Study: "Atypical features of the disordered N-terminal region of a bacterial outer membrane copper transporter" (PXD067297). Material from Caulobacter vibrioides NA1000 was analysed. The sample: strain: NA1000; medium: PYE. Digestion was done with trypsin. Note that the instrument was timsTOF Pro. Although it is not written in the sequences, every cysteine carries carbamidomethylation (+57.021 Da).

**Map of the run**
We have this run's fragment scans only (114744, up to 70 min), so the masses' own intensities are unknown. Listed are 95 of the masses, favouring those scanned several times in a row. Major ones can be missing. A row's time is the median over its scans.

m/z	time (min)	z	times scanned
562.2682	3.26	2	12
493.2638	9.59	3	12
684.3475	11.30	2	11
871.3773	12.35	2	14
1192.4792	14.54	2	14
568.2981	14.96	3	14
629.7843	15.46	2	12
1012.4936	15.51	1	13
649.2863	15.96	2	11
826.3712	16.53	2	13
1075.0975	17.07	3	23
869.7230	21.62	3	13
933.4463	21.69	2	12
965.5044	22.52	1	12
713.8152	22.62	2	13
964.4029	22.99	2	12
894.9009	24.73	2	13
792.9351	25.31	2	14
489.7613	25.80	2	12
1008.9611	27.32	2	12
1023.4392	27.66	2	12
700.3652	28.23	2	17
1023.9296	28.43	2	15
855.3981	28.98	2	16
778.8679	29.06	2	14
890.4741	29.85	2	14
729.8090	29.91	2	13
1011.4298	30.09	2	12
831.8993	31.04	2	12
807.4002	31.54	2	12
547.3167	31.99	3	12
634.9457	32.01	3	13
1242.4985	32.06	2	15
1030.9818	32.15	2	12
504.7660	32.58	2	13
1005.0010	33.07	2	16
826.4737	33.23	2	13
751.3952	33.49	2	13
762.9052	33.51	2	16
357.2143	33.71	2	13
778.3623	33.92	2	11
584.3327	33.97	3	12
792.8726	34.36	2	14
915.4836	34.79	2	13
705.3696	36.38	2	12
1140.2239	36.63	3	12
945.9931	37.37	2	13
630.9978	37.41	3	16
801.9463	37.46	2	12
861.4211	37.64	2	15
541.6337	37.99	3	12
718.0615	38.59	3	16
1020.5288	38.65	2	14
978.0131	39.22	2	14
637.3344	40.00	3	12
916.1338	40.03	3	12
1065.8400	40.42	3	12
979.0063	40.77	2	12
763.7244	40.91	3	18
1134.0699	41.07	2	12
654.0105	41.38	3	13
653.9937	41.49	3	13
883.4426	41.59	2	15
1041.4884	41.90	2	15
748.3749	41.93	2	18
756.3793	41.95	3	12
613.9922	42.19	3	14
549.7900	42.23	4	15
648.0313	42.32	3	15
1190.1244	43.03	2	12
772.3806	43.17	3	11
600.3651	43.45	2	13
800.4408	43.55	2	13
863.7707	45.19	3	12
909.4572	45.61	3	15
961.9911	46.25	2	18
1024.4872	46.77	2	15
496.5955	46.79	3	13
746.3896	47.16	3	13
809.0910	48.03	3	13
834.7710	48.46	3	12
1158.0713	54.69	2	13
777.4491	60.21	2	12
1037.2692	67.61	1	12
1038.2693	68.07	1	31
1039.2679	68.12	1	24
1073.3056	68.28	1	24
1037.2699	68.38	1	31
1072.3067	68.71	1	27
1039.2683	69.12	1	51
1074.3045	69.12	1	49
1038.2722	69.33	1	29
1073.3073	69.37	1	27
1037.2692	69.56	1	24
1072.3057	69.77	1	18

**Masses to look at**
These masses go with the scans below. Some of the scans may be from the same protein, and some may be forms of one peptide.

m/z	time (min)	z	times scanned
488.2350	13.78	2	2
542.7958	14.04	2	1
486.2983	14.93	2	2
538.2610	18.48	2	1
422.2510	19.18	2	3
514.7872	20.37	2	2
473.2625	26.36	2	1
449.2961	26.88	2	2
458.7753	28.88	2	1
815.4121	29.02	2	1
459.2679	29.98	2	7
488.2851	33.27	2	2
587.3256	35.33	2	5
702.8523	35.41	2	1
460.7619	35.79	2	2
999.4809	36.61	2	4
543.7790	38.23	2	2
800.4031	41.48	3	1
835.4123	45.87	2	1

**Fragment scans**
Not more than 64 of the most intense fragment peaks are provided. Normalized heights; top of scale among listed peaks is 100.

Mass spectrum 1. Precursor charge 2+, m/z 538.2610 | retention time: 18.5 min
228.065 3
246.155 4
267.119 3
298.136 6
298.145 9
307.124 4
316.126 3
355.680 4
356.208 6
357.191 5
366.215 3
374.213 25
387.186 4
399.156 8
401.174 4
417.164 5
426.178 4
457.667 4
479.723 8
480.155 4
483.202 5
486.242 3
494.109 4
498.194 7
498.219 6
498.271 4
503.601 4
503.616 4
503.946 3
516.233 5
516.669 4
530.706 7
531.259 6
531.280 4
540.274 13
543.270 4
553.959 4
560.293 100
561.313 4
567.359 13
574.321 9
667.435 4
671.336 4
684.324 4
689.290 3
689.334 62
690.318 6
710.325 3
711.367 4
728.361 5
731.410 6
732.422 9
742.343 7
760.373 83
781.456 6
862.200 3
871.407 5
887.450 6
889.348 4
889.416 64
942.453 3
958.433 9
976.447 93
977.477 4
Marked peaks: y4 560.293; y8 976.447; y6 760.373; y7 889.416; y5 689.334; y3 374.213; y8-H2O 958.433; y8-H2O++ 479.723; b3-H2O 298.136; b5-H2O 498.219; y3-NH3 357.191; int SEAE 417.164; b5 516.233; y7-H2O 871.407; b4 387.186; y2 246.155; y4-NH3 543.270
Proposed sequence: VSEAEWQAR
Reliability: 99%
Source protein: Putative aldolase class 2 protein CC_1201 (CC_1201, Q9A8Z4)

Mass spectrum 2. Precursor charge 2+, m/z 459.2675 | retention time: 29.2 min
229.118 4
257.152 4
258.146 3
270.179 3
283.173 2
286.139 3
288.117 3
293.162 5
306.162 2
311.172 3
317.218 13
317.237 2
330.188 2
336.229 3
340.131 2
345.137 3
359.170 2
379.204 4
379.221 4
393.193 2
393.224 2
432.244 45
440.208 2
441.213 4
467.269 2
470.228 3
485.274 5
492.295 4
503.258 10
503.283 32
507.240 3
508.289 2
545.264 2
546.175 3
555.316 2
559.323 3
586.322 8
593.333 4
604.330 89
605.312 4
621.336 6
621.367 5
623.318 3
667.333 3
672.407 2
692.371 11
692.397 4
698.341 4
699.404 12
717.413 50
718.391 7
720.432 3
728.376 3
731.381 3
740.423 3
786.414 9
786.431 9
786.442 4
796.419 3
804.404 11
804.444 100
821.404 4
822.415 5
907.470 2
Marked peaks: y8 804.444; y6 604.330; y7 717.413; y4 432.244; y5 503.283; y3 317.218; y7-H2O 699.404; y8-H2O 786.431; y6-H2O 586.322; int N[Deamidated]GL 286.139; int TAN[Deamidated] 288.117
Proposed sequence: ISLTAN[Deamidated]GLK
Reliability: 99%
Source protein: 3-phosphoshikimate 1-carboxyvinyltransferase (aroA, B8H6A8)

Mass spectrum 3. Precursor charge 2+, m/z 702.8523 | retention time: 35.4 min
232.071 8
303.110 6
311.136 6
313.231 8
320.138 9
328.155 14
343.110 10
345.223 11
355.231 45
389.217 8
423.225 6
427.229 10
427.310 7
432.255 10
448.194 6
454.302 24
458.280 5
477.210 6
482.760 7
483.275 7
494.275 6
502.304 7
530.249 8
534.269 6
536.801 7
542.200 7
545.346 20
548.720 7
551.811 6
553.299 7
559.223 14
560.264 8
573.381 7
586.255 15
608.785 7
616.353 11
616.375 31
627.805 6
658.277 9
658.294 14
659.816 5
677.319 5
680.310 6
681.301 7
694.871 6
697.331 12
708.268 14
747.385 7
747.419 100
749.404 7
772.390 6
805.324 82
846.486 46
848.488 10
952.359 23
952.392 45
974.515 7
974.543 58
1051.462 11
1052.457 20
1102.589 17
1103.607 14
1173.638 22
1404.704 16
Marked peaks: y7 747.419; y9 974.543; y8 846.486; y6 616.375; y11 1173.638; y5 545.346; y10 1102.589; prec 1404.704; b5 559.223; b6 658.294; y3 345.223; int AQQV 427.229; y4 432.255; b2 232.071; b5-NH3 542.200; y10++ 551.811; b3 303.110
Proposed sequence: ACAQQVMALSIGR
Reliability: 90%
Source protein: Putative aldolase class 2 protein CC_1201 (CC_1201, Q9A8Z4)
Probably mixed in: AAVIVFPGSNCDR (2+), giving b4 355.231; b5 454.302; y6 708.268; y7 805.324; y8 952.392; y9 1051.462

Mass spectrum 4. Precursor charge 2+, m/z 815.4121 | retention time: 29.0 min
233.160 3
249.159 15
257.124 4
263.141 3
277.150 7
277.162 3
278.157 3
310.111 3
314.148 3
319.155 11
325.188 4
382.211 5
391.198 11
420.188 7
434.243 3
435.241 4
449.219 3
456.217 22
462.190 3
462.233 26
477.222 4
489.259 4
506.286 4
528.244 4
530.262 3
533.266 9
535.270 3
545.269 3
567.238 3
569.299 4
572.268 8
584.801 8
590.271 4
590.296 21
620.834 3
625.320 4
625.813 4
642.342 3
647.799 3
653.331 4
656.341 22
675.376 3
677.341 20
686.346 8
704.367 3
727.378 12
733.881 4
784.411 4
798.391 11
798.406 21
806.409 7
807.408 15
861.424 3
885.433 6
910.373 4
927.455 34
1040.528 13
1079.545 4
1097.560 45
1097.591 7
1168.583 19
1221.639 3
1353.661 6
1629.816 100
Marked peaks: prec 1629.816; y11 1097.560; y9 927.455; b4 462.233; y6 656.341; y4 456.217; y8 798.406; b6 590.296; y14++ 677.341; y12 1168.583; a2 249.159; y10 1040.528; y7 727.378; b3 391.198; y3 319.155; b5 533.266; y12++ 584.801; b7-NH3 686.346; prec-H2O++ 806.409; b2 277.150; y14 1353.661; b9-H2O 885.433; int NAA 257.124; y11-H2O 1079.545; y5 569.299; y15++ 733.881; int HGD 310.111; y13-H2O 1221.639
Proposed sequence: YLNAAGIEAASIHGDK
Reliability: 99%
Source protein: DEAD-box ATP-dependent RNA helicase RhpA (CCNA_00878, A0A0H3C5T6)

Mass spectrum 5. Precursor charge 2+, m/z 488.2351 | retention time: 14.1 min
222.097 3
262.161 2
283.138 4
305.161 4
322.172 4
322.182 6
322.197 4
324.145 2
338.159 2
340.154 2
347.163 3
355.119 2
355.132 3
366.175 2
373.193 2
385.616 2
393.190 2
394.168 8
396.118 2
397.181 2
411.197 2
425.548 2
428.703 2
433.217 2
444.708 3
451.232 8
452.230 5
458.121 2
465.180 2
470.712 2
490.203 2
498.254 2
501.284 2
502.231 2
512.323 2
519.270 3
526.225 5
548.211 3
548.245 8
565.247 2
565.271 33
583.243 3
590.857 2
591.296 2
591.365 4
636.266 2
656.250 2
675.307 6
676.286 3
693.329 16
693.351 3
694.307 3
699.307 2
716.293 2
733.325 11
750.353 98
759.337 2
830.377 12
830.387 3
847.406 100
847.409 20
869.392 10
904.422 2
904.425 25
Marked peaks: y7 847.406; y6 750.353; y4 565.271; y8 904.425; y5 693.329; y7-NH3 830.377; y6-NH3 733.325; y4-NH3 548.245; y3 451.232; b5-NH3 394.168; y2 322.182; int PGQNE 526.225; y2-NH3 305.161; b4 283.138; y5++ 347.163; y5-H2O++ 338.159; int PGQN 397.181; b7-H2O 636.266; y3-H2O 433.217; b5-H2O 393.190; b5 411.197
Proposed sequence: AGPGQNEFR
Reliability: 99%
Source protein: DEAD-box ATP-dependent RNA helicase RhpA (CCNA_00878, A0A0H3C5T6)

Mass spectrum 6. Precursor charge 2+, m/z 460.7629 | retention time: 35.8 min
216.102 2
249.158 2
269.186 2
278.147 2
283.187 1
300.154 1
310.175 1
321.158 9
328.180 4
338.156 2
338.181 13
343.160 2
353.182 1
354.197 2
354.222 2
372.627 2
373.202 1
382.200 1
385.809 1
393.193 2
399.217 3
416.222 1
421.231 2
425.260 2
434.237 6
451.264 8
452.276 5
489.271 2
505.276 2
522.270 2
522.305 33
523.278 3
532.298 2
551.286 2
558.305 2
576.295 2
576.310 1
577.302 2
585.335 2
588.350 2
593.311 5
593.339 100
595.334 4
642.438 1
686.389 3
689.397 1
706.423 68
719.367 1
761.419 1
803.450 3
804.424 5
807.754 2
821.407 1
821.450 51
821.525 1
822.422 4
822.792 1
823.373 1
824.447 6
Marked peaks: y5 593.339; y6 706.423; y7 821.450; y4 522.305; y2 338.181; y2-NH3 321.158; y3 451.264; y3-NH3 434.237; y7-NH3 804.424; y4-NH3 505.276; int DLA 300.154; b3-H2O 310.175; y5-NH3 576.310; y6-NH3 689.397
Proposed sequence: VDLAALYR
Reliability: 99%
Source protein: Putative aldolase class 2 protein CC_1201 (CC_1201, Q9A8Z4)

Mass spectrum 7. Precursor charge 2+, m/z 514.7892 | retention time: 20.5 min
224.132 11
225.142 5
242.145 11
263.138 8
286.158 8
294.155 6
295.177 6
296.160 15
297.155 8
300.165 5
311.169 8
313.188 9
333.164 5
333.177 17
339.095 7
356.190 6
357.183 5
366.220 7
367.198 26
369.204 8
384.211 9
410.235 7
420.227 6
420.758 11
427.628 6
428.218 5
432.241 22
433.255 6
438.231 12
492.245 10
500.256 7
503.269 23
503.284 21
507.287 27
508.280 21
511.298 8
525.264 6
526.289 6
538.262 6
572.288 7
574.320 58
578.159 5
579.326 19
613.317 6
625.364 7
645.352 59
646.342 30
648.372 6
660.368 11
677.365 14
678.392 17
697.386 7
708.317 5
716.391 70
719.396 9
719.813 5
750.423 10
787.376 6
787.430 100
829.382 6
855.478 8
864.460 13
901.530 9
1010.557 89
Marked peaks: y9 787.430; y8 716.391; y7 645.352; y6 574.320; b4-NH3 367.198; y4 432.241; y5 503.284; b6-H2O 508.280; b7-H2O 579.326; y3 333.177; b8-H2O 678.392; b3-NH3 296.160; b10-H2O 864.460; b5-NH3 438.231; b9-NH3 750.423; b3 313.188; b4-H2O 366.220; b6 526.289; b3-H2O 295.177
Proposed sequence: QLAAAAAVADK
Reliability: 99%
Source protein: DEAD-box ATP-dependent RNA helicase RhpA (CCNA_00878, A0A0H3C5T6)

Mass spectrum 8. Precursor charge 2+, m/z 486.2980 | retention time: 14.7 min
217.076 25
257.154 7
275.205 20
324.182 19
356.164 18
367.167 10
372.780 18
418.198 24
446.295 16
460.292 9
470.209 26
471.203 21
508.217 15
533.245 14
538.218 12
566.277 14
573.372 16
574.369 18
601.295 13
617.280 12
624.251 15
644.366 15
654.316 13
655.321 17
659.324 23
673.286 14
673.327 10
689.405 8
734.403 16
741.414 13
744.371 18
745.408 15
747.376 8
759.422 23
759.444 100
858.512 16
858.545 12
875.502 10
Marked peaks: y7 759.444; y8 858.512; y5 573.372; y4 460.292
Proposed sequence: IVADLGQKK
Reliability: 99%
Source protein: Putative aldolase class 2 protein CC_1201 (CC_1201, Q9A8Z4)

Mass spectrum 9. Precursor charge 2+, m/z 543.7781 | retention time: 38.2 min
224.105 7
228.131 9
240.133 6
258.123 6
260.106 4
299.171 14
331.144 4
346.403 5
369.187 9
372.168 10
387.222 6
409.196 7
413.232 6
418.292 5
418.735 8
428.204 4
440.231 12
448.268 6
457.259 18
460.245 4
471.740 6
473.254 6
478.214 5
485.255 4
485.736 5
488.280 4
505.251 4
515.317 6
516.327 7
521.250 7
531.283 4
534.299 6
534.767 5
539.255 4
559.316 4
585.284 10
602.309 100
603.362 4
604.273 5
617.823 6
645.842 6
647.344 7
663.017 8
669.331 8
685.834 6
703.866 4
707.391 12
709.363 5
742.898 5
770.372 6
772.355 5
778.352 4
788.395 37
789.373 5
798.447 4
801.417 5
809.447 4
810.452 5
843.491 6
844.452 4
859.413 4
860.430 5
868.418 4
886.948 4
Marked peaks: y5 602.309; y6 788.395; b4 299.171; y5-NH3 585.284; b3 228.131; prec-H2O++ 534.767; b5 485.255; y7 859.413; int GCL 331.144; y4 505.251
Proposed sequence: GGLAWPGCLR
Reliability: 65%
Could also be: something else, probability 35%
Source protein: Putative aldolase class 2 protein CC_1201 (CC_1201, Q9A8Z4), if the peptide is right

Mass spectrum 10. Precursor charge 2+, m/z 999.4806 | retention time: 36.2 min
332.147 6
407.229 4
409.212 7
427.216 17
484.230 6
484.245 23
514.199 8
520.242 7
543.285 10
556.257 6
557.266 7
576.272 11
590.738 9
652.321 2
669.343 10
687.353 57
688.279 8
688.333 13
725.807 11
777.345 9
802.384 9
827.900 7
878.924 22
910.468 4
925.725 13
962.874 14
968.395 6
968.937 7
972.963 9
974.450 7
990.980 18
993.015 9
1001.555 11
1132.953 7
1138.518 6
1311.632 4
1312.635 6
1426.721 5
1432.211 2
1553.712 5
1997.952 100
Marked peaks: no assignments
Proposed sequence: not identified

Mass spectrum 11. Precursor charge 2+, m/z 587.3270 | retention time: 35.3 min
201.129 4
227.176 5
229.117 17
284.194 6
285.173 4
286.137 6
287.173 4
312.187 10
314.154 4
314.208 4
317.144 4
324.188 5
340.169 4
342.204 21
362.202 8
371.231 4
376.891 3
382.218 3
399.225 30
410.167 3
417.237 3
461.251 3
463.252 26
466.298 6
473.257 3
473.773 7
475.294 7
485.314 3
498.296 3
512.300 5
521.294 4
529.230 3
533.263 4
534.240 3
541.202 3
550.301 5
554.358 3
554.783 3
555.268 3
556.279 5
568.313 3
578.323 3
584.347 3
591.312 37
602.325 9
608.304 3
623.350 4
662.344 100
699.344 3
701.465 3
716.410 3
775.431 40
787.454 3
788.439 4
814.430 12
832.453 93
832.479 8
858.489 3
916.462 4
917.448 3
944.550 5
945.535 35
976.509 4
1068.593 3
Marked peaks: y7 662.344; y9 832.453; y8 775.431; y6 591.312; y10 945.535; b4 399.225; y5 463.252; b3 342.204; b2 229.117; y9-H2O 814.430; y4 362.202; b5 512.300; b3-H2O 324.188; int LL 227.176; y3-H2O 287.173; y11-NH3++ 521.294; a3 314.208; a4 371.231; int TGTG 317.144; prec-H2O++ 578.323
Proposed sequence: DLLGIAQTGTGK
Reliability: 99%
Source protein: DEAD-box ATP-dependent RNA helicase RhpA (CCNA_00878, A0A0H3C5T6)

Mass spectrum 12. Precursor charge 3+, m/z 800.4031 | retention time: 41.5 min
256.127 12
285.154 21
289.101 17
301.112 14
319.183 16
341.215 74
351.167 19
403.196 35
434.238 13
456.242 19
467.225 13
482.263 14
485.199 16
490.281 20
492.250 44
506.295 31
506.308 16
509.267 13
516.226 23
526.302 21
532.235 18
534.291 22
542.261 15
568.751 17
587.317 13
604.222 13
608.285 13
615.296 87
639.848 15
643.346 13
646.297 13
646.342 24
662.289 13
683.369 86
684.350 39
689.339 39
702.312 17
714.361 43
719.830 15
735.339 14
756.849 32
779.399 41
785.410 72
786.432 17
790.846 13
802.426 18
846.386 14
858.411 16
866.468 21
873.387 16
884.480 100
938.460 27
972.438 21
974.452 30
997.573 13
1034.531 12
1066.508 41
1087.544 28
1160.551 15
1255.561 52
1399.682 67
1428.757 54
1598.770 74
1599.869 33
Marked peaks: y9 884.480; b6 615.296; y3 341.215; y8 785.410; b12 1255.561; b7 714.361; b5 516.226; y9-H2O 866.468; y5 526.302; int GVQ 285.154; b9 972.438; y10-H2O++ 490.281; int QVVE 456.242; b3 289.101; y9-NH3++ 434.238; y5-NH3 509.267; int PEGFIV 643.346; y10 997.573
Proposed sequence: ACGVQVVEEPEGFIVTGTGQPPK
Reliability: 99%
Source protein: 3-phosphoshikimate 1-carboxyvinyltransferase (aroA, B8H6A8)

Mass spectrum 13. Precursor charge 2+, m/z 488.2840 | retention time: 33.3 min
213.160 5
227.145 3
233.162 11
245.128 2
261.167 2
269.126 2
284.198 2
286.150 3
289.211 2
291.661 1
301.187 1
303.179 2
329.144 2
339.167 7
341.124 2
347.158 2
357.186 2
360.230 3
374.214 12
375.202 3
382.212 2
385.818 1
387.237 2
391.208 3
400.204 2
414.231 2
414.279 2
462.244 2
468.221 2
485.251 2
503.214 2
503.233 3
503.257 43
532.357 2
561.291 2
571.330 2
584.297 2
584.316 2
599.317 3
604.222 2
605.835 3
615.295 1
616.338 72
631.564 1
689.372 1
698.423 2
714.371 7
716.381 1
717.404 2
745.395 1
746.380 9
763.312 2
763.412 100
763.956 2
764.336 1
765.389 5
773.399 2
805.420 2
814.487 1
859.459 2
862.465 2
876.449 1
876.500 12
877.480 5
Marked peaks: y6 763.412; y5 616.338; y4 503.257; y3 374.214; y7 876.500; y6-NH3 746.380; b2 213.160; y5-NH3 599.317; y2-NH3 286.150; b3 360.230; y3-NH3 357.186; y7-NH3 859.459; int EAQ 329.144; y6++ 382.212; y4-H2O 485.251; y2 303.179; y6-H2O 745.395
Proposed sequence: VLFIEAQR
Reliability: 99%
Source protein: DEAD-box ATP-dependent RNA helicase RhpA (CCNA_00878, A0A0H3C5T6)

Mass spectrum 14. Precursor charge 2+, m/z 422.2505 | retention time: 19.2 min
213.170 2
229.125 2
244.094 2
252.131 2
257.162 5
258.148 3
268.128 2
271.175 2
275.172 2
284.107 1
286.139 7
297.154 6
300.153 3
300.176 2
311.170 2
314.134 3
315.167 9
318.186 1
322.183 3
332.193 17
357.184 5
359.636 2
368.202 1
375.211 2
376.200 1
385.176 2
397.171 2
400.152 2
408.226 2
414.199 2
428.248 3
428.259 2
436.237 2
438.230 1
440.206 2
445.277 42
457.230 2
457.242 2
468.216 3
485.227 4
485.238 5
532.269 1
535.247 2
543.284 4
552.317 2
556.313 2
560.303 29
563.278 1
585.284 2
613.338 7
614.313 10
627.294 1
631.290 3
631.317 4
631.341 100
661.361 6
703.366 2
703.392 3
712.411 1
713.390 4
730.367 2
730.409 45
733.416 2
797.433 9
Compared with scan 8, this peptide measures about 128.10 Da lighter. Moved by the same mass: that scan's y4 to 332.193 (y3 here), y5 to 445.277 (y4 here), y7 to 631.341 (y6 here), y8 to 730.409 (y7 here).
Marked peaks: y6 631.341; y7 730.409; y4 445.277; y5 560.303; y3 332.193; y6-NH3 614.313; y3-NH3 315.167; int VAD 286.139; y2-H2O 257.162; y7-NH3 713.390; int ADL 300.153; y4-NH3 428.248; y2-NH3 258.148; y2 275.172; int DLGQ 414.199
Proposed sequence: IVADLGQK
Reliability: 99%
Source protein: Putative aldolase class 2 protein CC_1201 (CC_1201, Q9A8Z4)

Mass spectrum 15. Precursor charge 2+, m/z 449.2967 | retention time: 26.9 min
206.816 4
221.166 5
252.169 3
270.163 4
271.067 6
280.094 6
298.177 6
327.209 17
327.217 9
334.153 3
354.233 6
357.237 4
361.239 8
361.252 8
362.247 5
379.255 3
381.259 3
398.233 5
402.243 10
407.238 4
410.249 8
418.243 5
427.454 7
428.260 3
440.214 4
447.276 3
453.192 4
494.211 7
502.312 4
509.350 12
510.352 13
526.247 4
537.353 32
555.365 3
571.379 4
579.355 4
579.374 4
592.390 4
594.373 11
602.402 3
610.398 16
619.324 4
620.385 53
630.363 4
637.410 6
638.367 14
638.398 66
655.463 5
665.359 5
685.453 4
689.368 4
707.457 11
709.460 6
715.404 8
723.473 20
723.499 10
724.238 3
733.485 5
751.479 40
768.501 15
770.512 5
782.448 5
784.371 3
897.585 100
Marked peaks: prec 897.585; b6 638.398; b6-H2O 620.385; b7 751.479; b5 537.353; a6 610.398; b3 327.217; y3 361.239; b7-H2O 733.485; b4-NH3 407.238; y5 571.379
Proposed sequence: GRLPLTLK
Reliability: 85%
Could also be: something else, probability 15%
Source protein: 3-phosphoshikimate 1-carboxyvinyltransferase (aroA, B8H6A8)

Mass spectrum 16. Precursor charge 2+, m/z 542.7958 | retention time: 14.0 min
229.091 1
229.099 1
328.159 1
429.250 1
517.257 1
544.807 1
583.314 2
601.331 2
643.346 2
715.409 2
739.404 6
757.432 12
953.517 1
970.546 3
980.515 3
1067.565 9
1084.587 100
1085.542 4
Marked peaks: prec 1084.587; y6 757.432; y8 970.546; y5-NH3 643.346; b3 328.159; b2 229.091; y8-NH3 953.517
Proposed sequence: NNVPSELRR
Reliability: 90%
Source protein: DEAD-box ATP-dependent RNA helicase RhpA (CCNA_00878, A0A0H3C5T6)

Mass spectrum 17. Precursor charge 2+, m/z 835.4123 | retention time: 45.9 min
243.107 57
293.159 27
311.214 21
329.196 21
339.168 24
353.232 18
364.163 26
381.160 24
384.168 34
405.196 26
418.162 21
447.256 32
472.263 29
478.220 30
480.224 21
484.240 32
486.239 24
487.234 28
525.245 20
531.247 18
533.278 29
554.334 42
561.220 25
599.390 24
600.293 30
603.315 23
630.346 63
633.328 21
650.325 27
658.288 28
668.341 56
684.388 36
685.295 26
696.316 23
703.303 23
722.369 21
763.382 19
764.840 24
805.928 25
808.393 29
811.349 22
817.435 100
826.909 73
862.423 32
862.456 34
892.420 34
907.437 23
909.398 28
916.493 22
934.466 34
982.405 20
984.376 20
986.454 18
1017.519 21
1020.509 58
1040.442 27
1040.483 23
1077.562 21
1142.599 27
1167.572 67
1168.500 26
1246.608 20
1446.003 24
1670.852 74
Marked peaks: prec-NH3++ 826.909; y11 1167.572; y6 630.346; y10 1020.509; b2 243.107; b8-NH3 892.420; int PSEIG 484.240; y8 862.423; b7 808.393; b5 650.325; b3-NH3 339.168; b4-NH3 486.239; b9 1040.483
Proposed sequence: QNLFFSATMPSEIGK
Reliability: 90%
Source protein: DEAD-box ATP-dependent RNA helicase RhpA (CCNA_00878, A0A0H3C5T6)

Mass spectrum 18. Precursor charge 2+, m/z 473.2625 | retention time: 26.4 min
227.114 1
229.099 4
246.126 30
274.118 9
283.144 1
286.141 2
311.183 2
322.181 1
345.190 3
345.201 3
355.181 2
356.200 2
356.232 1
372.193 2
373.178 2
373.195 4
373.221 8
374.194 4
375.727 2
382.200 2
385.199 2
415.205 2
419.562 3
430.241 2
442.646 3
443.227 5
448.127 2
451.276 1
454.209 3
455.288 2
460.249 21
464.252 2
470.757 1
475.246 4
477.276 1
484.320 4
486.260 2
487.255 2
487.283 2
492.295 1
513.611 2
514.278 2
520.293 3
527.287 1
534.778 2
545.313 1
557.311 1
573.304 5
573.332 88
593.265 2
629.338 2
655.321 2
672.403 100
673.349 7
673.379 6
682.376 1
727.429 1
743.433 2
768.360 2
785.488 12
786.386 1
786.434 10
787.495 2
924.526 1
Marked peaks: y6 672.403; y5 573.332; a2 246.126; y4 460.249; y7 785.488; b2 274.118; y3 373.221; b5 573.304; y4-NH3 443.227; b3 373.195; a3 345.201; prec-H2O++ 464.252; int SPT 286.141; b3-H2O 355.181; a5 545.313
Proposed sequence: CLVLSPTR
Reliability: 99%
Source protein: DEAD-box ATP-dependent RNA helicase RhpA (CCNA_00878, A0A0H3C5T6)

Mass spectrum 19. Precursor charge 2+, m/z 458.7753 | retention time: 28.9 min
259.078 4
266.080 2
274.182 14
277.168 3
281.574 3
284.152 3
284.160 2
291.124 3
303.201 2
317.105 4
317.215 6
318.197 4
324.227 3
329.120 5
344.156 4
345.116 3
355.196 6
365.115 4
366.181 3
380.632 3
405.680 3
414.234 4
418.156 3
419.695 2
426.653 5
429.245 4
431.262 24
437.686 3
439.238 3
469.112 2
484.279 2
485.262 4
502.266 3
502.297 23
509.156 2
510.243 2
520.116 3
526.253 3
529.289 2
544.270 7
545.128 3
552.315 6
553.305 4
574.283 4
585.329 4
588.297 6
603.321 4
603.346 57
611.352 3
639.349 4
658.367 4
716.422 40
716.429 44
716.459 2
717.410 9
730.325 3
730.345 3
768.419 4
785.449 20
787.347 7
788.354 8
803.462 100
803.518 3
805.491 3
Relative to scan 2, the neutral mass is about 0.98 Da lighter. The peaks in common include that scan's y3. Shifted by that mass: scan 2's y4 to 431.262, y5 to 502.297, y6 to 603.346, y7 to 716.429, y8 to 803.462.
Marked peaks: y8 803.462; y6 603.346; y7 716.429; y4 431.262; y5 502.297; y8-H2O 785.449; y3 317.215; y6-H2O 585.329; b7-H2O 639.349; int TANG 344.156; y4-NH3 414.234
Proposed sequence: ISLTANGLK
Reliability: 99%
Source protein: 3-phosphoshikimate 1-carboxyvinyltransferase (aroA, B8H6A8)

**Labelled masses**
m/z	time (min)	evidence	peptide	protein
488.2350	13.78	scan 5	AGPGQNEFR	DEAD-box ATP-dependent RNA helicase RhpA (A0A0H3C5T6)
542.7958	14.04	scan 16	NNVPSELRR	DEAD-box ATP-dependent RNA helicase RhpA (A0A0H3C5T6)
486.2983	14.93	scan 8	IVADLGQKK	CC_1201
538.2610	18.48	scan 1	VSEAEWQAR	CC_1201
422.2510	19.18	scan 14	IVADLGQK	CC_1201
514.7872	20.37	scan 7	QLAAAAAVADK	DEAD-box ATP-dependent RNA helicase RhpA (A0A0H3C5T6)
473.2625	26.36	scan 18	CLVLSPTR	DEAD-box ATP-dependent RNA helicase RhpA (A0A0H3C5T6)
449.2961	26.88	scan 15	GRLPLTLK	aroA
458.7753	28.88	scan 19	ISLTANGLK	aroA
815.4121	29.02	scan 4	YLNAAGIEAASIHGDK	DEAD-box ATP-dependent RNA helicase RhpA (A0A0H3C5T6)
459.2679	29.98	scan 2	ISLTAN[Deamidated]GLK	aroA
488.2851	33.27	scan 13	VLFIEAQR	DEAD-box ATP-dependent RNA helicase RhpA (A0A0H3C5T6)
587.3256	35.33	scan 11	DLLGIAQTGTGK	DEAD-box ATP-dependent RNA helicase RhpA (A0A0H3C5T6)
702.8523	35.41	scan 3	ACAQQVMALSIGR	CC_1201
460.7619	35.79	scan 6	VDLAALYR	CC_1201
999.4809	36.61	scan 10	unlabelled	-
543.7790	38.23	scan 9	GGLAWPGCLR (uncertain)	CC_1201, if the peptide is right
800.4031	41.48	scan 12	ACGVQVVEEPEGFIVTGTGQPPK	aroA
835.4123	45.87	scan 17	QNLFFSATMPSEIGK	DEAD-box ATP-dependent RNA helicase RhpA (A0A0H3C5T6)

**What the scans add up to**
- Scans 1, 3, 6, 8 and 14: 5 peptides of Putative aldolase class 2 protein CC_1201 (CC_1201, Q9A8Z4). These scans cover residues 15-31, 162-170 and 199-211 of its 257 residues. Scan 9 may belong here too.
- Scans 2, 12, 15 and 19: 3 peptides of 3-phosphoshikimate 1-carboxyvinyltransferase (aroA, B8H6A8). These scans cover residues 145-152 and 355-386 of its 443 residues.
- Scans 4, 5, 7, 11, 13, 16, 17 and 18: 8 peptides of DEAD-box ATP-dependent RNA helicase RhpA (CCNA_00878, A0A0H3C5T6). These scans cover residues 41-52, 78-85, 182-196, 224-231, 264-279, 378-388, 405-413 and 451-459 of its 476 residues.